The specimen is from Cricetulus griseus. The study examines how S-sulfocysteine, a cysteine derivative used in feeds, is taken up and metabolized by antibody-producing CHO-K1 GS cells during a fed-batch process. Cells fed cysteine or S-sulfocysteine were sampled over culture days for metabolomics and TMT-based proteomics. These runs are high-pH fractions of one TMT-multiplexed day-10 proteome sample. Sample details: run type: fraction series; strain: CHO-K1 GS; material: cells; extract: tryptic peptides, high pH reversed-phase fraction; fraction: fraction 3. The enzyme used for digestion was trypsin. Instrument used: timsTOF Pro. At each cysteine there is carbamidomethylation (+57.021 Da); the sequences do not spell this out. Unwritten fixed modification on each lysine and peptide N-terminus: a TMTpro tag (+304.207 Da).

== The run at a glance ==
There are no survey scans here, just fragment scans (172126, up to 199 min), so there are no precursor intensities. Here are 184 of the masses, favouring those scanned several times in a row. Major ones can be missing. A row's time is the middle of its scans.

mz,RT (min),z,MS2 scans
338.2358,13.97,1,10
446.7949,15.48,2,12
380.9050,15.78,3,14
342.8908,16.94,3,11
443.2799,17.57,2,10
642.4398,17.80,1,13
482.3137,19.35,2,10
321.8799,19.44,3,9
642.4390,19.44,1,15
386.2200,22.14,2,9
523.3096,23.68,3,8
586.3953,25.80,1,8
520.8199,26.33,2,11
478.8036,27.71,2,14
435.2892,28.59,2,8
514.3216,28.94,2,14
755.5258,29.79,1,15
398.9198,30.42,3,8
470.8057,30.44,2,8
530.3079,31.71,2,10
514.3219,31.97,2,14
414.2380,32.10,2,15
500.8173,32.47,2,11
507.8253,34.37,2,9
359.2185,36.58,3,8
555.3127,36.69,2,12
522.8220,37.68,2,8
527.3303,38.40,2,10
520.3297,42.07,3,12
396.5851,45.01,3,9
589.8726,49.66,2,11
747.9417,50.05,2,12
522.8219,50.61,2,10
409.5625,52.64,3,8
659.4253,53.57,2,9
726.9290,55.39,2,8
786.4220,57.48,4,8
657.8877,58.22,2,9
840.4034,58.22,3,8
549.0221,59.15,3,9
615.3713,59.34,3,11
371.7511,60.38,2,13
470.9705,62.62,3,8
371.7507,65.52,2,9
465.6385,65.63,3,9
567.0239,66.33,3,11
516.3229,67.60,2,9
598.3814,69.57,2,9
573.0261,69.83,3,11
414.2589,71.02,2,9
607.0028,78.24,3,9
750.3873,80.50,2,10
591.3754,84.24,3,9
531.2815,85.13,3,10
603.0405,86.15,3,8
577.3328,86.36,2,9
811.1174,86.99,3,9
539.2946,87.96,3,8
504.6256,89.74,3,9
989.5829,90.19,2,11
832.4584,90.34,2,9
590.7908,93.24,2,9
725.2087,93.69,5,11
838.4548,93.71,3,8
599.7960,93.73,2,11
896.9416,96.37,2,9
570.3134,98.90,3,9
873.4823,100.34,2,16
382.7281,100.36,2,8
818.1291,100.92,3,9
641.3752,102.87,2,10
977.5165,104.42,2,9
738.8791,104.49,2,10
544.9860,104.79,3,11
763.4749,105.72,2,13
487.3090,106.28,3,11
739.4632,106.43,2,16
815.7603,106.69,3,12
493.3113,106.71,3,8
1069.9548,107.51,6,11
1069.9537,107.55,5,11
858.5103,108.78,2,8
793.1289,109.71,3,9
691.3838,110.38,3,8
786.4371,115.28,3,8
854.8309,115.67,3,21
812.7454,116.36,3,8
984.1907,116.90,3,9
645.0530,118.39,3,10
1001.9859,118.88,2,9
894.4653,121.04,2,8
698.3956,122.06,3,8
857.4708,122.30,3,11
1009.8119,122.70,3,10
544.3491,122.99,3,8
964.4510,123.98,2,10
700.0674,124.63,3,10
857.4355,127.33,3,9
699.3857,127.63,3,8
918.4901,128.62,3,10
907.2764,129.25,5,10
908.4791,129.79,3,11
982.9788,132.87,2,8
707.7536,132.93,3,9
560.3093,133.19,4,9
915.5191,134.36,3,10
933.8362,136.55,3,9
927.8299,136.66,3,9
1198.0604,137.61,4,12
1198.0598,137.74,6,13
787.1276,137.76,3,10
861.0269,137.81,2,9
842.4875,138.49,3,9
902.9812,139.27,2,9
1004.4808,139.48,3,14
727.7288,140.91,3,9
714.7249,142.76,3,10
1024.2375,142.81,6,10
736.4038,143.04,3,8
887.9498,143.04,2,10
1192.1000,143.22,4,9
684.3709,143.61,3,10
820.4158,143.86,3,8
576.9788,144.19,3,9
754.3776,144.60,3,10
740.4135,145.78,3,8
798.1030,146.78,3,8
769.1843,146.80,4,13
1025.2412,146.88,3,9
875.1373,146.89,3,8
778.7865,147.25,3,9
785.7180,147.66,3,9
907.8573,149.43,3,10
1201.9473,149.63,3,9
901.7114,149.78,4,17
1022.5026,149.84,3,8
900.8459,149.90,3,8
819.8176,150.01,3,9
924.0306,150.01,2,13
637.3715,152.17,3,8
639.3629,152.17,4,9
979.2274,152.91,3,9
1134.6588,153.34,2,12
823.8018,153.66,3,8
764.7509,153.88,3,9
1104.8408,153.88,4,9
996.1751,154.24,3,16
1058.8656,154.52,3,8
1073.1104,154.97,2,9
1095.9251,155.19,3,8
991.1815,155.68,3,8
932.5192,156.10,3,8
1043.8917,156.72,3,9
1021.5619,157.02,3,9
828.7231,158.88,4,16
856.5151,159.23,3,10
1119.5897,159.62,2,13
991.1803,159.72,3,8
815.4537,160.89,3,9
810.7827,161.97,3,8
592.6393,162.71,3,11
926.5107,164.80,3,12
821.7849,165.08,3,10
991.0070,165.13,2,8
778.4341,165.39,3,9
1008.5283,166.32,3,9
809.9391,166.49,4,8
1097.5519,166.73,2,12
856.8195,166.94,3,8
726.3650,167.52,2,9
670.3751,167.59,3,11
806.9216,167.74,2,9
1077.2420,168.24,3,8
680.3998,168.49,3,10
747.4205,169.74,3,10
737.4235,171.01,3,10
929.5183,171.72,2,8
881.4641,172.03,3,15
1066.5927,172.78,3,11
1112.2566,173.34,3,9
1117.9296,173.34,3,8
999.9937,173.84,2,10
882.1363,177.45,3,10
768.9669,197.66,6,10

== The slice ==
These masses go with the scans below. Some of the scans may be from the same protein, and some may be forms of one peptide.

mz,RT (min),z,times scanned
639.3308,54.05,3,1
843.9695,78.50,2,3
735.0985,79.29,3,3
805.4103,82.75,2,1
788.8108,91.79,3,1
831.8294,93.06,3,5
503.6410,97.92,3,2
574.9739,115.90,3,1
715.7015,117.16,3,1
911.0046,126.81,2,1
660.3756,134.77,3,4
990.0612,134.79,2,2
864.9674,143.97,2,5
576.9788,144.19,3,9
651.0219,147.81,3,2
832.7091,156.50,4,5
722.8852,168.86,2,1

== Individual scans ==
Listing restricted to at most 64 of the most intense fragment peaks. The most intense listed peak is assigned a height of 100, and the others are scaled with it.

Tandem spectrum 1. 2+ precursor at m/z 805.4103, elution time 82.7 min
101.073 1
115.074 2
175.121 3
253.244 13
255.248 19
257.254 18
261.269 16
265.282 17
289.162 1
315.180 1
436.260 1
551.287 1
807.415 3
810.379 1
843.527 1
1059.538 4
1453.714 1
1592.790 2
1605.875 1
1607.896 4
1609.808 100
Annotated peaks:
- 175.121: y1
- 289.162: y2
- 1059.538: y10
- 436.260: b1
- 551.287: b2
- 810.379: b5
- 101.073: imm. Q
Top hit: MDAGMIGNQVNR
ID confidence: 0.90
Protein: N-alpha-acetyltransferase 35, NatC auxiliary subunit (H671_3g10408, A0A061I6Y5)

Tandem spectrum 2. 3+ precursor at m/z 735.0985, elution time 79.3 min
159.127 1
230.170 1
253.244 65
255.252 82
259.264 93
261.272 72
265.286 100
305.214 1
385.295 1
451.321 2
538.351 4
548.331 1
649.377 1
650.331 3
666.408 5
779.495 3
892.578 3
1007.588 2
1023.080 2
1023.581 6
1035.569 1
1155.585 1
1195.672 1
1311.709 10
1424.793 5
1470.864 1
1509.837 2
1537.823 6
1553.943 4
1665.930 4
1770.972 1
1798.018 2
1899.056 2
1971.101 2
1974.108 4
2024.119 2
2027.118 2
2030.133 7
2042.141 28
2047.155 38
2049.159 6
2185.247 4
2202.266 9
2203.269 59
Annotated peaks:
- 451.321: y1
- 538.351: y2
- 666.408: y3
- 779.495: y4
- 892.578: y5
- 1553.943: y8
- 1798.018: y10
- 650.331: b3
- 1311.709: b6
- 1424.793: b7
- 1665.930: b9
- 649.377: y3-NH3
- 2203.269: precursor
- 305.214: whole tag
Top hit: TEDNKDLIQSK
ID confidence: 0.90
Protein: Protein disulfide-isomerase (A0A8C2LPG3)

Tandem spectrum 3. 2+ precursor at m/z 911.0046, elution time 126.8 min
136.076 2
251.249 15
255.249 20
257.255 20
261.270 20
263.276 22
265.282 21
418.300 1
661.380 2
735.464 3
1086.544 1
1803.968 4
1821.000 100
Annotated peaks:
- 735.464: y4
- 418.300: b1
- 661.380: b3
- 1086.544: b6
- 1821.000: precursor
- 136.076: imm. Y
Top hit: LQDYFDGNLK
ID confidence: 0.85
Protein: Protein disulfide-isomerase (A0A8C2LPG3)

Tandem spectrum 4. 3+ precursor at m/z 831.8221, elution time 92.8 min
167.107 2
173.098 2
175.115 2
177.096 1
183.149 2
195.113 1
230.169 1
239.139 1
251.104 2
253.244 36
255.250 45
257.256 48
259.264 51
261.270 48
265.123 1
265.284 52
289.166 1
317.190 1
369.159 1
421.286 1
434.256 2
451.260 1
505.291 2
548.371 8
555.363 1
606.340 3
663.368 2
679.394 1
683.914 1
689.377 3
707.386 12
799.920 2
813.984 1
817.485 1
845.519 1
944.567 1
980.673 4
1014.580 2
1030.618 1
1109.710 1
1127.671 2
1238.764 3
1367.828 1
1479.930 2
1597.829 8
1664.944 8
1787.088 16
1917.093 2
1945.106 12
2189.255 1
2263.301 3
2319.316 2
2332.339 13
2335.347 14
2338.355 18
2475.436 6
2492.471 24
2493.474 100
Annotated peaks:
- 548.371: y2
- 980.673: y3
- 1109.710: y4
- 555.363: y4 2+
- 1238.764: y5
- 683.914: y6 2+
- 1479.930: y7
- 845.519: y9 2+
- 1787.088: y10
- 944.567: y11 2+
- 1030.618: y13 2+
- 434.256: b1
- 505.291: b2
- 606.340: b3
- 707.386: b4
- 1014.580: b7
- 1127.671: b8
- 689.377: b4-H2O
- 679.394: a4
- 2493.474: precursor
Top hit: EATTPPIIQEEKPK
ID confidence: 0.90
Protein: Protein disulfide-isomerase (A0A8C2LPG3)

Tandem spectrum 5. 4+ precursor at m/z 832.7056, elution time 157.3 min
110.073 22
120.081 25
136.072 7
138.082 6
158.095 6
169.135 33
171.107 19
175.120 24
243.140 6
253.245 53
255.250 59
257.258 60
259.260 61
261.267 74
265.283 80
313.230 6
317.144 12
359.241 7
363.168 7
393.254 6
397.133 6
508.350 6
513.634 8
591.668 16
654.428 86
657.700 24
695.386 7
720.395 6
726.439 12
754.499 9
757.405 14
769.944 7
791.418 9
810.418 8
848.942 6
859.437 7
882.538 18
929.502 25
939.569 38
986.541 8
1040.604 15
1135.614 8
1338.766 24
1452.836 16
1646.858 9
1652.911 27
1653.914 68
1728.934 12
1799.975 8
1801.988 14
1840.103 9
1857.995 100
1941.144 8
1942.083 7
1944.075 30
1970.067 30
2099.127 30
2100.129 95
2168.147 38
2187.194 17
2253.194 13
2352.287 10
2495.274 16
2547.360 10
Annotated peaks:
- 175.120: y1
- 359.241: y3
- 654.428: y6
- 882.538: y8
- 939.569: y9
- 1040.604: y10
- 1338.766: b6
- 726.439: b7 2+
- 769.944: b8 2+
- 513.634: b8 3+
- 1653.914: b9
- 1857.995: b11
- 929.502: b11 2+
- 657.700: b12 3+
- 2100.129: b13
- 2187.194: b14
- 158.095: y1-NH3
- 986.541: y19-H2O 2+
- 1135.614: b15-H2O 2+
- 110.073: imm. H
- 120.081: imm. F
Top hit: KTFSHELSDFGLESTTGEVPVVAIR
ID confidence: 0.99
Protein: Protein disulfide-isomerase (A0A8C2LPG3)

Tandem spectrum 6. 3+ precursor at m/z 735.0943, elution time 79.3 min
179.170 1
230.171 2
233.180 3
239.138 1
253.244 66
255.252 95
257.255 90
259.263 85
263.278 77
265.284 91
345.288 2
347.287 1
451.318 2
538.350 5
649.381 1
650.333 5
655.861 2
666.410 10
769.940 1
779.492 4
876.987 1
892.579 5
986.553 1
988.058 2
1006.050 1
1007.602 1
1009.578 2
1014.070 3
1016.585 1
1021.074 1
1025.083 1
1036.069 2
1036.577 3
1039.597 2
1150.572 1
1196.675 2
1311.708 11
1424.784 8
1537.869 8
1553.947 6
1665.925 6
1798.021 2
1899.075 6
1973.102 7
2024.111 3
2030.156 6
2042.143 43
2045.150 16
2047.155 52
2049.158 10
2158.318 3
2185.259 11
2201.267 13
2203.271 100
Same precursor as scan 2 and at about the same time. Recurring here: that scan's b9, y1, y2, y3, y4, y5, y8 and y10.
Annotated peaks:
- 451.318: y1
- 538.350: y2
- 666.410: y3
- 779.492: y4
- 892.579: y5
- 1007.602: y6
- 1553.947: y8
- 1798.021: y10
- 650.333: b3
- 1196.675: b5
- 1311.708: b6
- 1424.784: b7
- 1537.869: b8
- 1665.925: b9
- 876.987: b10 2+
- 649.381: y3-NH3
- 2203.271: precursor
Top hit: TEDNKDLIQSK
ID confidence: 0.90
Protein: Protein disulfide-isomerase (A0A8C2LPG3)

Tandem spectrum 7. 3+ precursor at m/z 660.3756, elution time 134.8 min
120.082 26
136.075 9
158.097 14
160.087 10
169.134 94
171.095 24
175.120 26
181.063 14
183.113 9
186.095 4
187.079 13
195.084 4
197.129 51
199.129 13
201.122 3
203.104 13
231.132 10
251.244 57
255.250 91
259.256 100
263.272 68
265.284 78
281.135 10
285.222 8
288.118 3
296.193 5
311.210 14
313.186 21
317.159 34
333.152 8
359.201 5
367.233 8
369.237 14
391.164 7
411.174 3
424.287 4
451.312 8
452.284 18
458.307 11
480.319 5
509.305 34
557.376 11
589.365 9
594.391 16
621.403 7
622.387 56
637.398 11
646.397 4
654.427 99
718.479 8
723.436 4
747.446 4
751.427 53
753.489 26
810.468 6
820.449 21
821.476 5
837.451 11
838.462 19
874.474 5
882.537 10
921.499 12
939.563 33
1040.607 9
Relative to scan 5, the neutral mass is about 1348.69 Da lighter. The peaks in common include scan 5's y1, y6, y8, y9 and y10. Moved by the same mass: scan 5's b11 to 509.305 (b2 here), b13 to 751.427 (b4 here).
Annotated peaks:
- 175.120: y1
- 458.307: y4
- 557.376: y5
- 654.427: y6
- 753.489: y7
- 882.537: y8
- 939.563: y9
- 1040.607: y10
- 452.284: b1
- 509.305: b2
- 622.387: b3
- 751.427: b4
- 838.462: b5
- 637.398: y6-NH3
- 820.449: b5-H2O
- 921.499: b6-H2O
- 424.287: a1
- 594.391: a3
- 723.436: a4
- 810.468: a5
- 288.118: int TGE
- 367.233: int PVVA
- 480.319: int PVVAI
- 120.082: imm. F
Top hit: FGLESTTGEVPVVAIR
ID confidence: 0.99
Protein: Protein disulfide-isomerase (A0A8C2LPG3)

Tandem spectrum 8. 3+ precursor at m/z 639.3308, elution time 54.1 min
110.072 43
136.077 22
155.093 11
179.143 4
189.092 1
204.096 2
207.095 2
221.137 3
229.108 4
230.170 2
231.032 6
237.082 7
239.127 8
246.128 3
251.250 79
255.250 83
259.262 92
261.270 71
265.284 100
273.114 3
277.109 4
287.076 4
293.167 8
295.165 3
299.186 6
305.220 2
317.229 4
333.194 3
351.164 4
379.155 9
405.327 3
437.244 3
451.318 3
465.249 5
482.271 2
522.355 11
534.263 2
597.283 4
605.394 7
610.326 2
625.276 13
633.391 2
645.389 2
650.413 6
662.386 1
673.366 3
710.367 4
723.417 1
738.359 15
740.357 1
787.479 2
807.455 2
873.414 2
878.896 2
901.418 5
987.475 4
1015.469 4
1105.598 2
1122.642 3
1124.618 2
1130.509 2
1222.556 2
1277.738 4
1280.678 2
Annotated peaks:
- 451.318: y1
- 522.355: y2
- 650.413: y3
- 787.479: y4
- 465.249: b1
- 625.276: b2
- 738.359: b3
- 901.418: b4
- 1015.469: b5
- 633.391: y3-NH3
- 437.244: a1
- 597.283: a2
- 710.367: a3
- 987.475: a5
- 110.072: imm. H
- 136.077: imm. Y
Top hit: CCLYNNHQAK
ID confidence: 0.99
Protein: N-alpha-acetyltransferase 35, NatC auxiliary subunit (H671_3g10408, A0A061I6Y5)

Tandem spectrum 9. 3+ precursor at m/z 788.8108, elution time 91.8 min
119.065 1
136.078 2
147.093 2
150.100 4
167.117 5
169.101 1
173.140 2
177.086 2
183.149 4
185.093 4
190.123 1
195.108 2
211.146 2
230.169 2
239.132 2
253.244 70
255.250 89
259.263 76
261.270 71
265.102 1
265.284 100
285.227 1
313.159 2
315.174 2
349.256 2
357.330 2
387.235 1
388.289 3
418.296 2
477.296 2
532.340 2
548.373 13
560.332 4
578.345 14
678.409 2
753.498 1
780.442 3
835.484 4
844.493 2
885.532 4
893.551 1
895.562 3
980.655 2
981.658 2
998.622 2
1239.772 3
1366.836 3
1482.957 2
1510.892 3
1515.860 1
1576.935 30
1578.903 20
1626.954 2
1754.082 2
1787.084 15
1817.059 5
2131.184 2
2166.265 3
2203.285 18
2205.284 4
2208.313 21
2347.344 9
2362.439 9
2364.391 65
Compared with scan 4, this peptide measures about 129.03 Da lighter. Recurring here: that scan's y2 and y10. Shifted by that mass: that scan's b3 to 477.296 (b2 here), b4 to 578.345 (b3 here), b7 to 885.532 (b6 here), b8 to 998.622 (b7 here).
Annotated peaks:
- 548.373: y2
- 1787.084: y10
- 477.296: b2
- 578.345: b3
- 885.532: b6
- 998.622: b7
- 1817.059: b11
- 560.332: b3-H2O
Top hit: ATTPPIIQEEKPK
ID confidence: 0.60
Protein: Protein disulfide-isomerase (A0A8C2LPG3), if the peptide is right

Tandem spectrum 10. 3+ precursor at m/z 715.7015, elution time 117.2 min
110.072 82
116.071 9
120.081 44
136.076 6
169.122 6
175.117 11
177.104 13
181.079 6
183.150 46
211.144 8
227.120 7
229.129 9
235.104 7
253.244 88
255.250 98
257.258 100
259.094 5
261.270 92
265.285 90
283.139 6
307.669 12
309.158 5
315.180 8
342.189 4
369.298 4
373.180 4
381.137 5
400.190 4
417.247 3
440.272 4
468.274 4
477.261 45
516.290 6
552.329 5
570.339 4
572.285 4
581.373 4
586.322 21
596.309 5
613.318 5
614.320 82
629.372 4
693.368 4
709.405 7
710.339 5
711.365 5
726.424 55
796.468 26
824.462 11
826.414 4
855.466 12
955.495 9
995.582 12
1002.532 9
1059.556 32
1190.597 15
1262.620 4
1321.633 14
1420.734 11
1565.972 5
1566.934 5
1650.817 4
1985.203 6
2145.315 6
Annotated peaks:
- 175.117: y1
- 516.290: y4
- 629.372: y5
- 726.424: y6
- 855.466: y7
- 1002.532: y8
- 1059.556: y9
- 1190.597: y10
- 1321.633: y11
- 477.261: b2
- 614.320: b3
- 711.365: b4
- 824.462: b5
- 955.495: b6
- 572.285: b8 2+
- 710.339: b10 2+
- 400.190: y3-NH3
- 709.405: y6-NH3
- 1650.817: y14-H2O
- 826.414: y14-NH3 2+
- 596.309: b3-H2O
- 693.368: b4-H2O
- 586.322: a3
- 183.150: int PI-CO
- 211.144: int PI
- 110.072: imm. H
- 120.081: imm. F
Top hit: GDHPIMMGFEPLVNQR
ID confidence: 0.99
Protein: N-alpha-acetyltransferase 35, NatC auxiliary subunit (H671_3g10408, A0A061I6Y5)

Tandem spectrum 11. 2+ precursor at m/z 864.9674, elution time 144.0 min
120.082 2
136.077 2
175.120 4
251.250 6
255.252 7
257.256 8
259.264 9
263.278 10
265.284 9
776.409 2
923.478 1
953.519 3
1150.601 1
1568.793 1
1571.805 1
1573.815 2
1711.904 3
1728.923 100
Annotated peaks:
- 175.120: y1
- 953.519: y7
- 776.409: b4
- 923.478: b5
- 1150.601: b7
- 1728.923: precursor
- 120.082: imm. F
- 136.077: imm. Y
Top hit: ELNDFINYLQR
ID confidence: 0.90
Protein: Protein disulfide-isomerase (A0A8C2LPG3)

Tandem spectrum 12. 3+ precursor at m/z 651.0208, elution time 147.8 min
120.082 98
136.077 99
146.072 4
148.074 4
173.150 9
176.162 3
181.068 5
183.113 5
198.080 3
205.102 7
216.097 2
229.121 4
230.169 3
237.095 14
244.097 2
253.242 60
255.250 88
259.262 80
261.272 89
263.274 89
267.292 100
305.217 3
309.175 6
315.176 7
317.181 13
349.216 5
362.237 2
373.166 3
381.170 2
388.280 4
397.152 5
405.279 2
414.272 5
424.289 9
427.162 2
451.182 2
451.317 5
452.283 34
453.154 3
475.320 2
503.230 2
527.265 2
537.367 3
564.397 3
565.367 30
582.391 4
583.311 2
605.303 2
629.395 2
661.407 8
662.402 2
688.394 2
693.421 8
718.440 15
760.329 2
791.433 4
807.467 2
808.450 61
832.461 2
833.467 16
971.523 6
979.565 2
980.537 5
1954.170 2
Annotated peaks:
- 451.317: y1
- 564.397: y2
- 718.440: y4
- 833.467: y5
- 980.537: y6
- 452.283: b1
- 565.367: b2
- 693.421: b3
- 808.450: b4
- 971.523: b5
- 791.433: b4-NH3
- 424.289: a1
- 537.367: a2
- 120.082: imm. F
- 136.077: imm. Y
Top hit: FLQDYFDGN[-17.0265]LK
ID confidence: 0.75
Protein: Protein disulfide-isomerase (A0A8C2LPG3), if the peptide is right

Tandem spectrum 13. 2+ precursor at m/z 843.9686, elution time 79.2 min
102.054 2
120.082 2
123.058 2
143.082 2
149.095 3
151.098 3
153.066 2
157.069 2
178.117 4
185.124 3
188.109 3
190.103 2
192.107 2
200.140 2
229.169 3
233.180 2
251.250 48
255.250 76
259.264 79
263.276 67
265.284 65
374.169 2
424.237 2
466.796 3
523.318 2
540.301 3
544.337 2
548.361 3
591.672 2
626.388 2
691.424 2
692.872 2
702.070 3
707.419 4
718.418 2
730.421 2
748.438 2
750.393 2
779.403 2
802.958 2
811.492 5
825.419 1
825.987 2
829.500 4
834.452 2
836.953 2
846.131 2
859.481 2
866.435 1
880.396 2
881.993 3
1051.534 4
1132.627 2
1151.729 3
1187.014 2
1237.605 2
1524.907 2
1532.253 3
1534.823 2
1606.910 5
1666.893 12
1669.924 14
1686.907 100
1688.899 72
Annotated peaks: -
Top hit: unidentified

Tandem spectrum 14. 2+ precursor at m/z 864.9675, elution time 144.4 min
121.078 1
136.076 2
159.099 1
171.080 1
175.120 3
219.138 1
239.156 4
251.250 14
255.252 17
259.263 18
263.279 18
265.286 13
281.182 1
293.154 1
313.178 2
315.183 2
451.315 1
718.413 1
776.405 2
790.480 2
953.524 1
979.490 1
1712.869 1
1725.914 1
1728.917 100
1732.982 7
The same precursor as scan 11 and at about the same time. Recurring here: scan 11's b4, y1 and y7.
Annotated peaks:
- 175.120: y1
- 953.524: y7
- 776.405: b4
- 1728.917: precursor
- 136.076: imm. Y
Top hit: ELNDFINYLQR
ID confidence: 0.60
Protein: Protein disulfide-isomerase (A0A8C2LPG3), if the peptide is right

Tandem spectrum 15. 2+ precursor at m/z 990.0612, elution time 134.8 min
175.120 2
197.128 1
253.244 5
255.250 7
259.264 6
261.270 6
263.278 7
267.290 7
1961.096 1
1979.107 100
Annotated peaks:
- 175.120: y1
- 1979.107: precursor
Top hit: FGLESTTGEVPVVAIR
ID confidence: 0.60
Protein: Protein disulfide-isomerase (A0A8C2LPG3), if the peptide is right

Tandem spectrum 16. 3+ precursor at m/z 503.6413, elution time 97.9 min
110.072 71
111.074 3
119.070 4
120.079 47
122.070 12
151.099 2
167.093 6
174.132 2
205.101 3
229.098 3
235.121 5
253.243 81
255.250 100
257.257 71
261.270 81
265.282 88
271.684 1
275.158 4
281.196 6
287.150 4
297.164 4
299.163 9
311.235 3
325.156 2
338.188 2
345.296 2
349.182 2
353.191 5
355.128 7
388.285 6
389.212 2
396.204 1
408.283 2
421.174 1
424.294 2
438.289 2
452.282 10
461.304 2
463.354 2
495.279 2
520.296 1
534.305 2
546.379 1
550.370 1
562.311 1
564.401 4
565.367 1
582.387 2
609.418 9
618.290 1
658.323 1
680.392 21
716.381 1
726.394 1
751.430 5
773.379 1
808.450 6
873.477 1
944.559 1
Annotated peaks:
- 564.401: y2
- 452.282: b1
- 565.367: b2
- 680.392: b3
- 751.430: b4
- 808.450: b5
- 110.072: imm. H
- 120.079: imm. F
- 111.074: imm. H isotope
Top hit: FLDAGHKL
ID confidence: 0.80
Protein: Protein disulfide-isomerase (A0A8C2LPG3), if the peptide is right

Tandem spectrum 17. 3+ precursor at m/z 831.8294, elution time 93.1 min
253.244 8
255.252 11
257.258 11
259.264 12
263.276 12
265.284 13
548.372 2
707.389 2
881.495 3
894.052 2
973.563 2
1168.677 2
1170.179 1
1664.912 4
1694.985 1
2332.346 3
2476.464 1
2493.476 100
Annotated peaks:
- 548.372: y2
- 894.052: y10 2+
- 707.389: b4
- 973.563: b12 2+
- 2493.476: precursor
Top hit: EATTPPIIQEEKPK
ID confidence: 0.60
Protein: Protein disulfide-isomerase (A0A8C2LPG3), if the peptide is right

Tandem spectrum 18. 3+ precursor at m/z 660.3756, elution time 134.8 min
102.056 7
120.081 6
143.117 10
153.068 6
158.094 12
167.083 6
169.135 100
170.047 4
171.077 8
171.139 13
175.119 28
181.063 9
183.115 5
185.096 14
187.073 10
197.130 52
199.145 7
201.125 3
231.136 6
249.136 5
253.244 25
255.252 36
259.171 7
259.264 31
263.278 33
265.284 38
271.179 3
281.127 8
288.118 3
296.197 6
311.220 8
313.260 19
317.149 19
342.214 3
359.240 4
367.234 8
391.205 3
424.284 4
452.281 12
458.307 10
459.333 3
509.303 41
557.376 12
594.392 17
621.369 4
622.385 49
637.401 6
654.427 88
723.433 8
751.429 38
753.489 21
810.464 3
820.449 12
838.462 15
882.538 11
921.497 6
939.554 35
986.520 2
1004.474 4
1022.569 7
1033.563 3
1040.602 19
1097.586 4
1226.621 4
Same precursor as scan 7 and at about the same time. The peaks in common include scan 7's y1, y4, y5, y6, y7, y8, y9 and y10.
Annotated peaks:
- 175.119: y1
- 359.240: y3
- 458.307: y4
- 557.376: y5
- 654.427: y6
- 753.489: y7
- 882.538: y8
- 939.554: y9
- 1040.602: y10
- 452.281: b1
- 509.303: b2
- 622.385: b3
- 751.429: b4
- 838.462: b5
- 1097.586: b8
- 1226.621: b9
- 158.094: y1-NH3
- 271.179: y2-NH3
- 342.214: y3-NH3
- 637.401: y6-NH3
- 820.449: b5-H2O
- 921.497: b6-H2O
- 424.284: a1
- 594.392: a3
- 723.433: a4
- 810.464: a5
- 169.135: int VP-CO
- 197.130: int VP
- 199.145: int VV
- 288.118: int TGE
- 296.197: int VPV
- 367.234: int PVVA
- 102.056: imm. E
- 120.081: imm. F
Top hit: FGLESTTGEVPVVAIR
ID confidence: 0.99
Protein: Protein disulfide-isomerase (A0A8C2LPG3)

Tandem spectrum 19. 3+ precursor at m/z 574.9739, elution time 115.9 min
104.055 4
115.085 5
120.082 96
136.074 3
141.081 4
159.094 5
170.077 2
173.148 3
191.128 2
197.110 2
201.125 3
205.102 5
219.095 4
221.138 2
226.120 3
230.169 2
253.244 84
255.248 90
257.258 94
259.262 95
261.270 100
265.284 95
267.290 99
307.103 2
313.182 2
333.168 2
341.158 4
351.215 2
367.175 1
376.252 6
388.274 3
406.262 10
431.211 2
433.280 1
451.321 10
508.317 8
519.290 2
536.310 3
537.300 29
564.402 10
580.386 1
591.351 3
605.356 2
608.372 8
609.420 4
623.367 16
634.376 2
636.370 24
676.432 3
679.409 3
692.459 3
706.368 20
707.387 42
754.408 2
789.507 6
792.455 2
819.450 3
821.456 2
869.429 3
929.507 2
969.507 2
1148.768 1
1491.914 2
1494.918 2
Annotated peaks:
- 451.321: y1
- 623.367: y3
- 754.408: y4
- 869.429: y5
- 406.262: b1
- 537.300: b2
- 636.370: b3
- 969.507: b6
- 605.356: y3-H2O
- 519.290: b2-H2O
- 608.372: a3
- 104.055: imm. M
- 120.082: imm. F
Top hit: TMVAFDMDGK
ID confidence: 0.99
Protein: N-alpha-acetyltransferase 35, NatC auxiliary subunit (H671_3g10408, A0A061I6Y5)

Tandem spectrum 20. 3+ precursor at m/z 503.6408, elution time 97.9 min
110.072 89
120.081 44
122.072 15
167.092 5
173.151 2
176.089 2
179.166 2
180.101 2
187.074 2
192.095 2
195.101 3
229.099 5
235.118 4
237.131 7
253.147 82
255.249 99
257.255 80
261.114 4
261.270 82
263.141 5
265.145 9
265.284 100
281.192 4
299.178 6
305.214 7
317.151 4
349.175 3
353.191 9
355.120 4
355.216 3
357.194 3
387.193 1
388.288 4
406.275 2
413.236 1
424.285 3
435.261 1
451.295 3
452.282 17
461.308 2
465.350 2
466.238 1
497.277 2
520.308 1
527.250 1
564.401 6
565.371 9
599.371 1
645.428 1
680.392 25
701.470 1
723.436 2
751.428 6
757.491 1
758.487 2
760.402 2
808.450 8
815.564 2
Annotated peaks:
- 564.401: y2
- 701.470: y3
- 758.487: y4
- 452.282: b1
- 565.371: b2
- 680.392: b3
- 751.428: b4
- 808.450: b5
- 520.308: y7-H2O 2+
- 424.285: a1
- 723.436: a4
- 110.072: imm. H
- 120.081: imm. F
- 305.214: whole tag
Top hit: FLDAGHKL
ID confidence: 0.80
Protein: Protein disulfide-isomerase (A0A8C2LPG3), if the peptide is right

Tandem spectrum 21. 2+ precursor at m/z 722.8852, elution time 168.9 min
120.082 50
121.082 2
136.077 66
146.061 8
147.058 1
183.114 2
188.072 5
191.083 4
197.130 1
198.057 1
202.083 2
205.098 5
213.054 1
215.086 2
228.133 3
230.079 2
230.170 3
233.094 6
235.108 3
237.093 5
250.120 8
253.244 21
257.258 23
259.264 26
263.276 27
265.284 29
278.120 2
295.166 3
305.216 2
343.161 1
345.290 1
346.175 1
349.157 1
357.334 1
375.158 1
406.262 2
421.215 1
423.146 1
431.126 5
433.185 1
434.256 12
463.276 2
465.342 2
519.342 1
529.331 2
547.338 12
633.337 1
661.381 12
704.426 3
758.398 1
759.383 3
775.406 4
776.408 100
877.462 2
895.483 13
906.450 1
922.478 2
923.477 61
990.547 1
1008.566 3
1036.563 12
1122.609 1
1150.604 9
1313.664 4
Relative to scan 11, the neutral mass is about 284.16 Da lighter. The peaks in common include scan 11's b4, b5 and b7.
Annotated peaks:
- 295.166: y2
- 434.256: b1
- 547.338: b2
- 661.381: b3
- 776.408: b4
- 923.477: b5
- 1036.563: b6
- 1150.604: b7
- 1313.664: b8
- 529.331: b2-H2O
- 758.398: b4-H2O
- 759.383: b4-NH3
- 906.450: b5-NH3
- 406.262: a1
- 519.342: a2
- 895.483: a5
- 1008.566: a6
- 1122.609: a7
- 228.133: int LN
- 343.161: int LND
- 120.082: imm. F
- 136.077: imm. Y
- 305.216: whole tag
Top hit: ELNDFINYL
ID confidence: 0.99
Protein: Protein disulfide-isomerase (A0A8C2LPG3)

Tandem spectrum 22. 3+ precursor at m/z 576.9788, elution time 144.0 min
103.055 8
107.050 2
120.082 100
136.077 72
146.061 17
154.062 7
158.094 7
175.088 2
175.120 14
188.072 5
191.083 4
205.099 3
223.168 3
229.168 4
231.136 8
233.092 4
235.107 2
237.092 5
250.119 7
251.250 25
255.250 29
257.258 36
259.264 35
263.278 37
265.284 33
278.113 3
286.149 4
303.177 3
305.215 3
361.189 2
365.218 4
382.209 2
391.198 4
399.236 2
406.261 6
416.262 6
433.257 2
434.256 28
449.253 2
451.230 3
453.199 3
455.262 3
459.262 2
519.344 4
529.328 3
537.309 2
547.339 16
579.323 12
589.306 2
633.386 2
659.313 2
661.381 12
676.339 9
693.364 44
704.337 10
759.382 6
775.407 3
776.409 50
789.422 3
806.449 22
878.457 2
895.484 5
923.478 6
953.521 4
Same neutral mass as scan 11, in a different charge state and at about the same time. Recurring here: scan 11's b4, b5, y1 and y7.
Annotated peaks:
- 175.120: y1
- 303.177: y2
- 416.262: y3
- 579.323: y4
- 693.364: y5
- 806.449: y6
- 953.521: y7
- 434.256: b1
- 547.339: b2
- 661.381: b3
- 776.409: b4
- 923.478: b5
- 158.094: y1-NH3
- 286.149: y2-NH3
- 399.236: y3-NH3
- 676.339: y5-NH3
- 789.422: y6-NH3
- 529.328: b2-H2O
- 759.382: b4-NH3
- 406.261: a1
- 519.344: a2
- 633.386: a3
- 895.484: a5
- 250.119: int NY-CO
- 278.113: int NY
- 391.198: int INY
- 120.082: imm. F
- 136.077: imm. Y
- 305.215: whole tag
Top hit: ELNDFINYLQR
ID confidence: 0.99
Protein: Protein disulfide-isomerase (A0A8C2LPG3)

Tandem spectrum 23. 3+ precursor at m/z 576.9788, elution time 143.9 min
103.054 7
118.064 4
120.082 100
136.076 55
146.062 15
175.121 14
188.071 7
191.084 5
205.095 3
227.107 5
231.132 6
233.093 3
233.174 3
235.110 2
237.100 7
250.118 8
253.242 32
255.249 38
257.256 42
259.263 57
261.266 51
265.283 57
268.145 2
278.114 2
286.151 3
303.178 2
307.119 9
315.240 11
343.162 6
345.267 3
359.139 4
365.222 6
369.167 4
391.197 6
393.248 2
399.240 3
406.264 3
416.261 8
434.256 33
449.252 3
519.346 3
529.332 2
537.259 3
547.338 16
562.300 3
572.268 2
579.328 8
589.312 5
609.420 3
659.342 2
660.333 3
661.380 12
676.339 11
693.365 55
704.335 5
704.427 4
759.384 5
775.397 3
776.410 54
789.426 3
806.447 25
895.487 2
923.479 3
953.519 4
Same precursor as scan 22 and at about the same time. Recurring here: that scan's b5, y1, y2, y3, y4, y5, y6 and y7.
Annotated peaks:
- 175.121: y1
- 303.178: y2
- 416.261: y3
- 579.328: y4
- 693.365: y5
- 806.447: y6
- 953.519: y7
- 434.256: b1
- 547.338: b2
- 661.380: b3
- 776.410: b4
- 923.479: b5
- 286.151: y2-NH3
- 399.240: y3-NH3
- 562.300: y4-NH3
- 676.339: y5-NH3
- 789.426: y6-NH3
- 529.332: b2-H2O
- 759.384: b4-NH3
- 406.264: a1
- 519.346: a2
- 895.487: a5
- 250.118: int NY-CO
- 278.114: int NY
- 343.162: int LND
- 391.197: int INY
- 120.082: imm. F
- 136.076: imm. Y
Top hit: ELNDFINYLQR
ID confidence: 0.99
Protein: Protein disulfide-isomerase (A0A8C2LPG3)

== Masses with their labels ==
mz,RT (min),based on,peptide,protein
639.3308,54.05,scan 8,CCLYNNHQAK,"N-alpha-acetyltransferase 35, NatC auxiliary subunit (A0A061I6Y5)"
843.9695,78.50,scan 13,unlabelled,-
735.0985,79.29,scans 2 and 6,TEDNKDLIQSK,Protein disulfide-isomerase (A0A8C2LPG3)
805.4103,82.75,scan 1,MDAGMIGNQVNR,"N-alpha-acetyltransferase 35, NatC auxiliary subunit (A0A061I6Y5)"
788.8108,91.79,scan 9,ATTPPIIQEEKPK (uncertain),"Protein disulfide-isomerase (A0A8C2LPG3), if the peptide is right"
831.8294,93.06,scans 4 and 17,EATTPPIIQEEKPK,Protein disulfide-isomerase (A0A8C2LPG3)
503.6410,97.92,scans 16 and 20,FLDAGHKL (uncertain),"Protein disulfide-isomerase (A0A8C2LPG3), if the peptide is right"
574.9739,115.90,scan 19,TMVAFDMDGK,"N-alpha-acetyltransferase 35, NatC auxiliary subunit (A0A061I6Y5)"
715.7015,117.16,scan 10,GDHPIMMGFEPLVNQR,"N-alpha-acetyltransferase 35, NatC auxiliary subunit (A0A061I6Y5)"
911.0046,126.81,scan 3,LQDYFDGNLK,Protein disulfide-isomerase (A0A8C2LPG3)
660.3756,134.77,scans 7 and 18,FGLESTTGEVPVVAIR,Protein disulfide-isomerase (A0A8C2LPG3)
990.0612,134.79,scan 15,FGLESTTGEVPVVAIR (uncertain),"Protein disulfide-isomerase (A0A8C2LPG3), if the peptide is right"
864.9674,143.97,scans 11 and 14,ELNDFINYLQR,Protein disulfide-isomerase (A0A8C2LPG3)
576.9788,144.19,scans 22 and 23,ELNDFINYLQR,Protein disulfide-isomerase (A0A8C2LPG3)
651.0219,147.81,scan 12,FLQDYFDGN[-17.0265]LK (uncertain),"Protein disulfide-isomerase (A0A8C2LPG3), if the peptide is right"
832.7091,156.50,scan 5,KTFSHELSDFGLESTTGEVPVVAIR,Protein disulfide-isomerase (A0A8C2LPG3)
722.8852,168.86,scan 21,ELNDFINYL,Protein disulfide-isomerase (A0A8C2LPG3)

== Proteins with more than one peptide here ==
- Scans 1, 8, 10 and 19: 4 peptides of N-alpha-acetyltransferase 35, NatC auxiliary subunit (H671_3g10408, A0A061I6Y5). These scans cover residues 102-113, 324-339, 441-450 and 624-633 of its 757 residues.
- Scans 2, 3, 4, 5, 6, 7, 11, 18, 21, 22 and 23: 7 peptides of Protein disulfide-isomerase (A0A8C2LPG3). These scans cover residues 248-258, 305-329, 353-362 and 472-496 of its 505 residues. Scans 9, 12, 14, 15, 16, 17 and 20 may belong here too.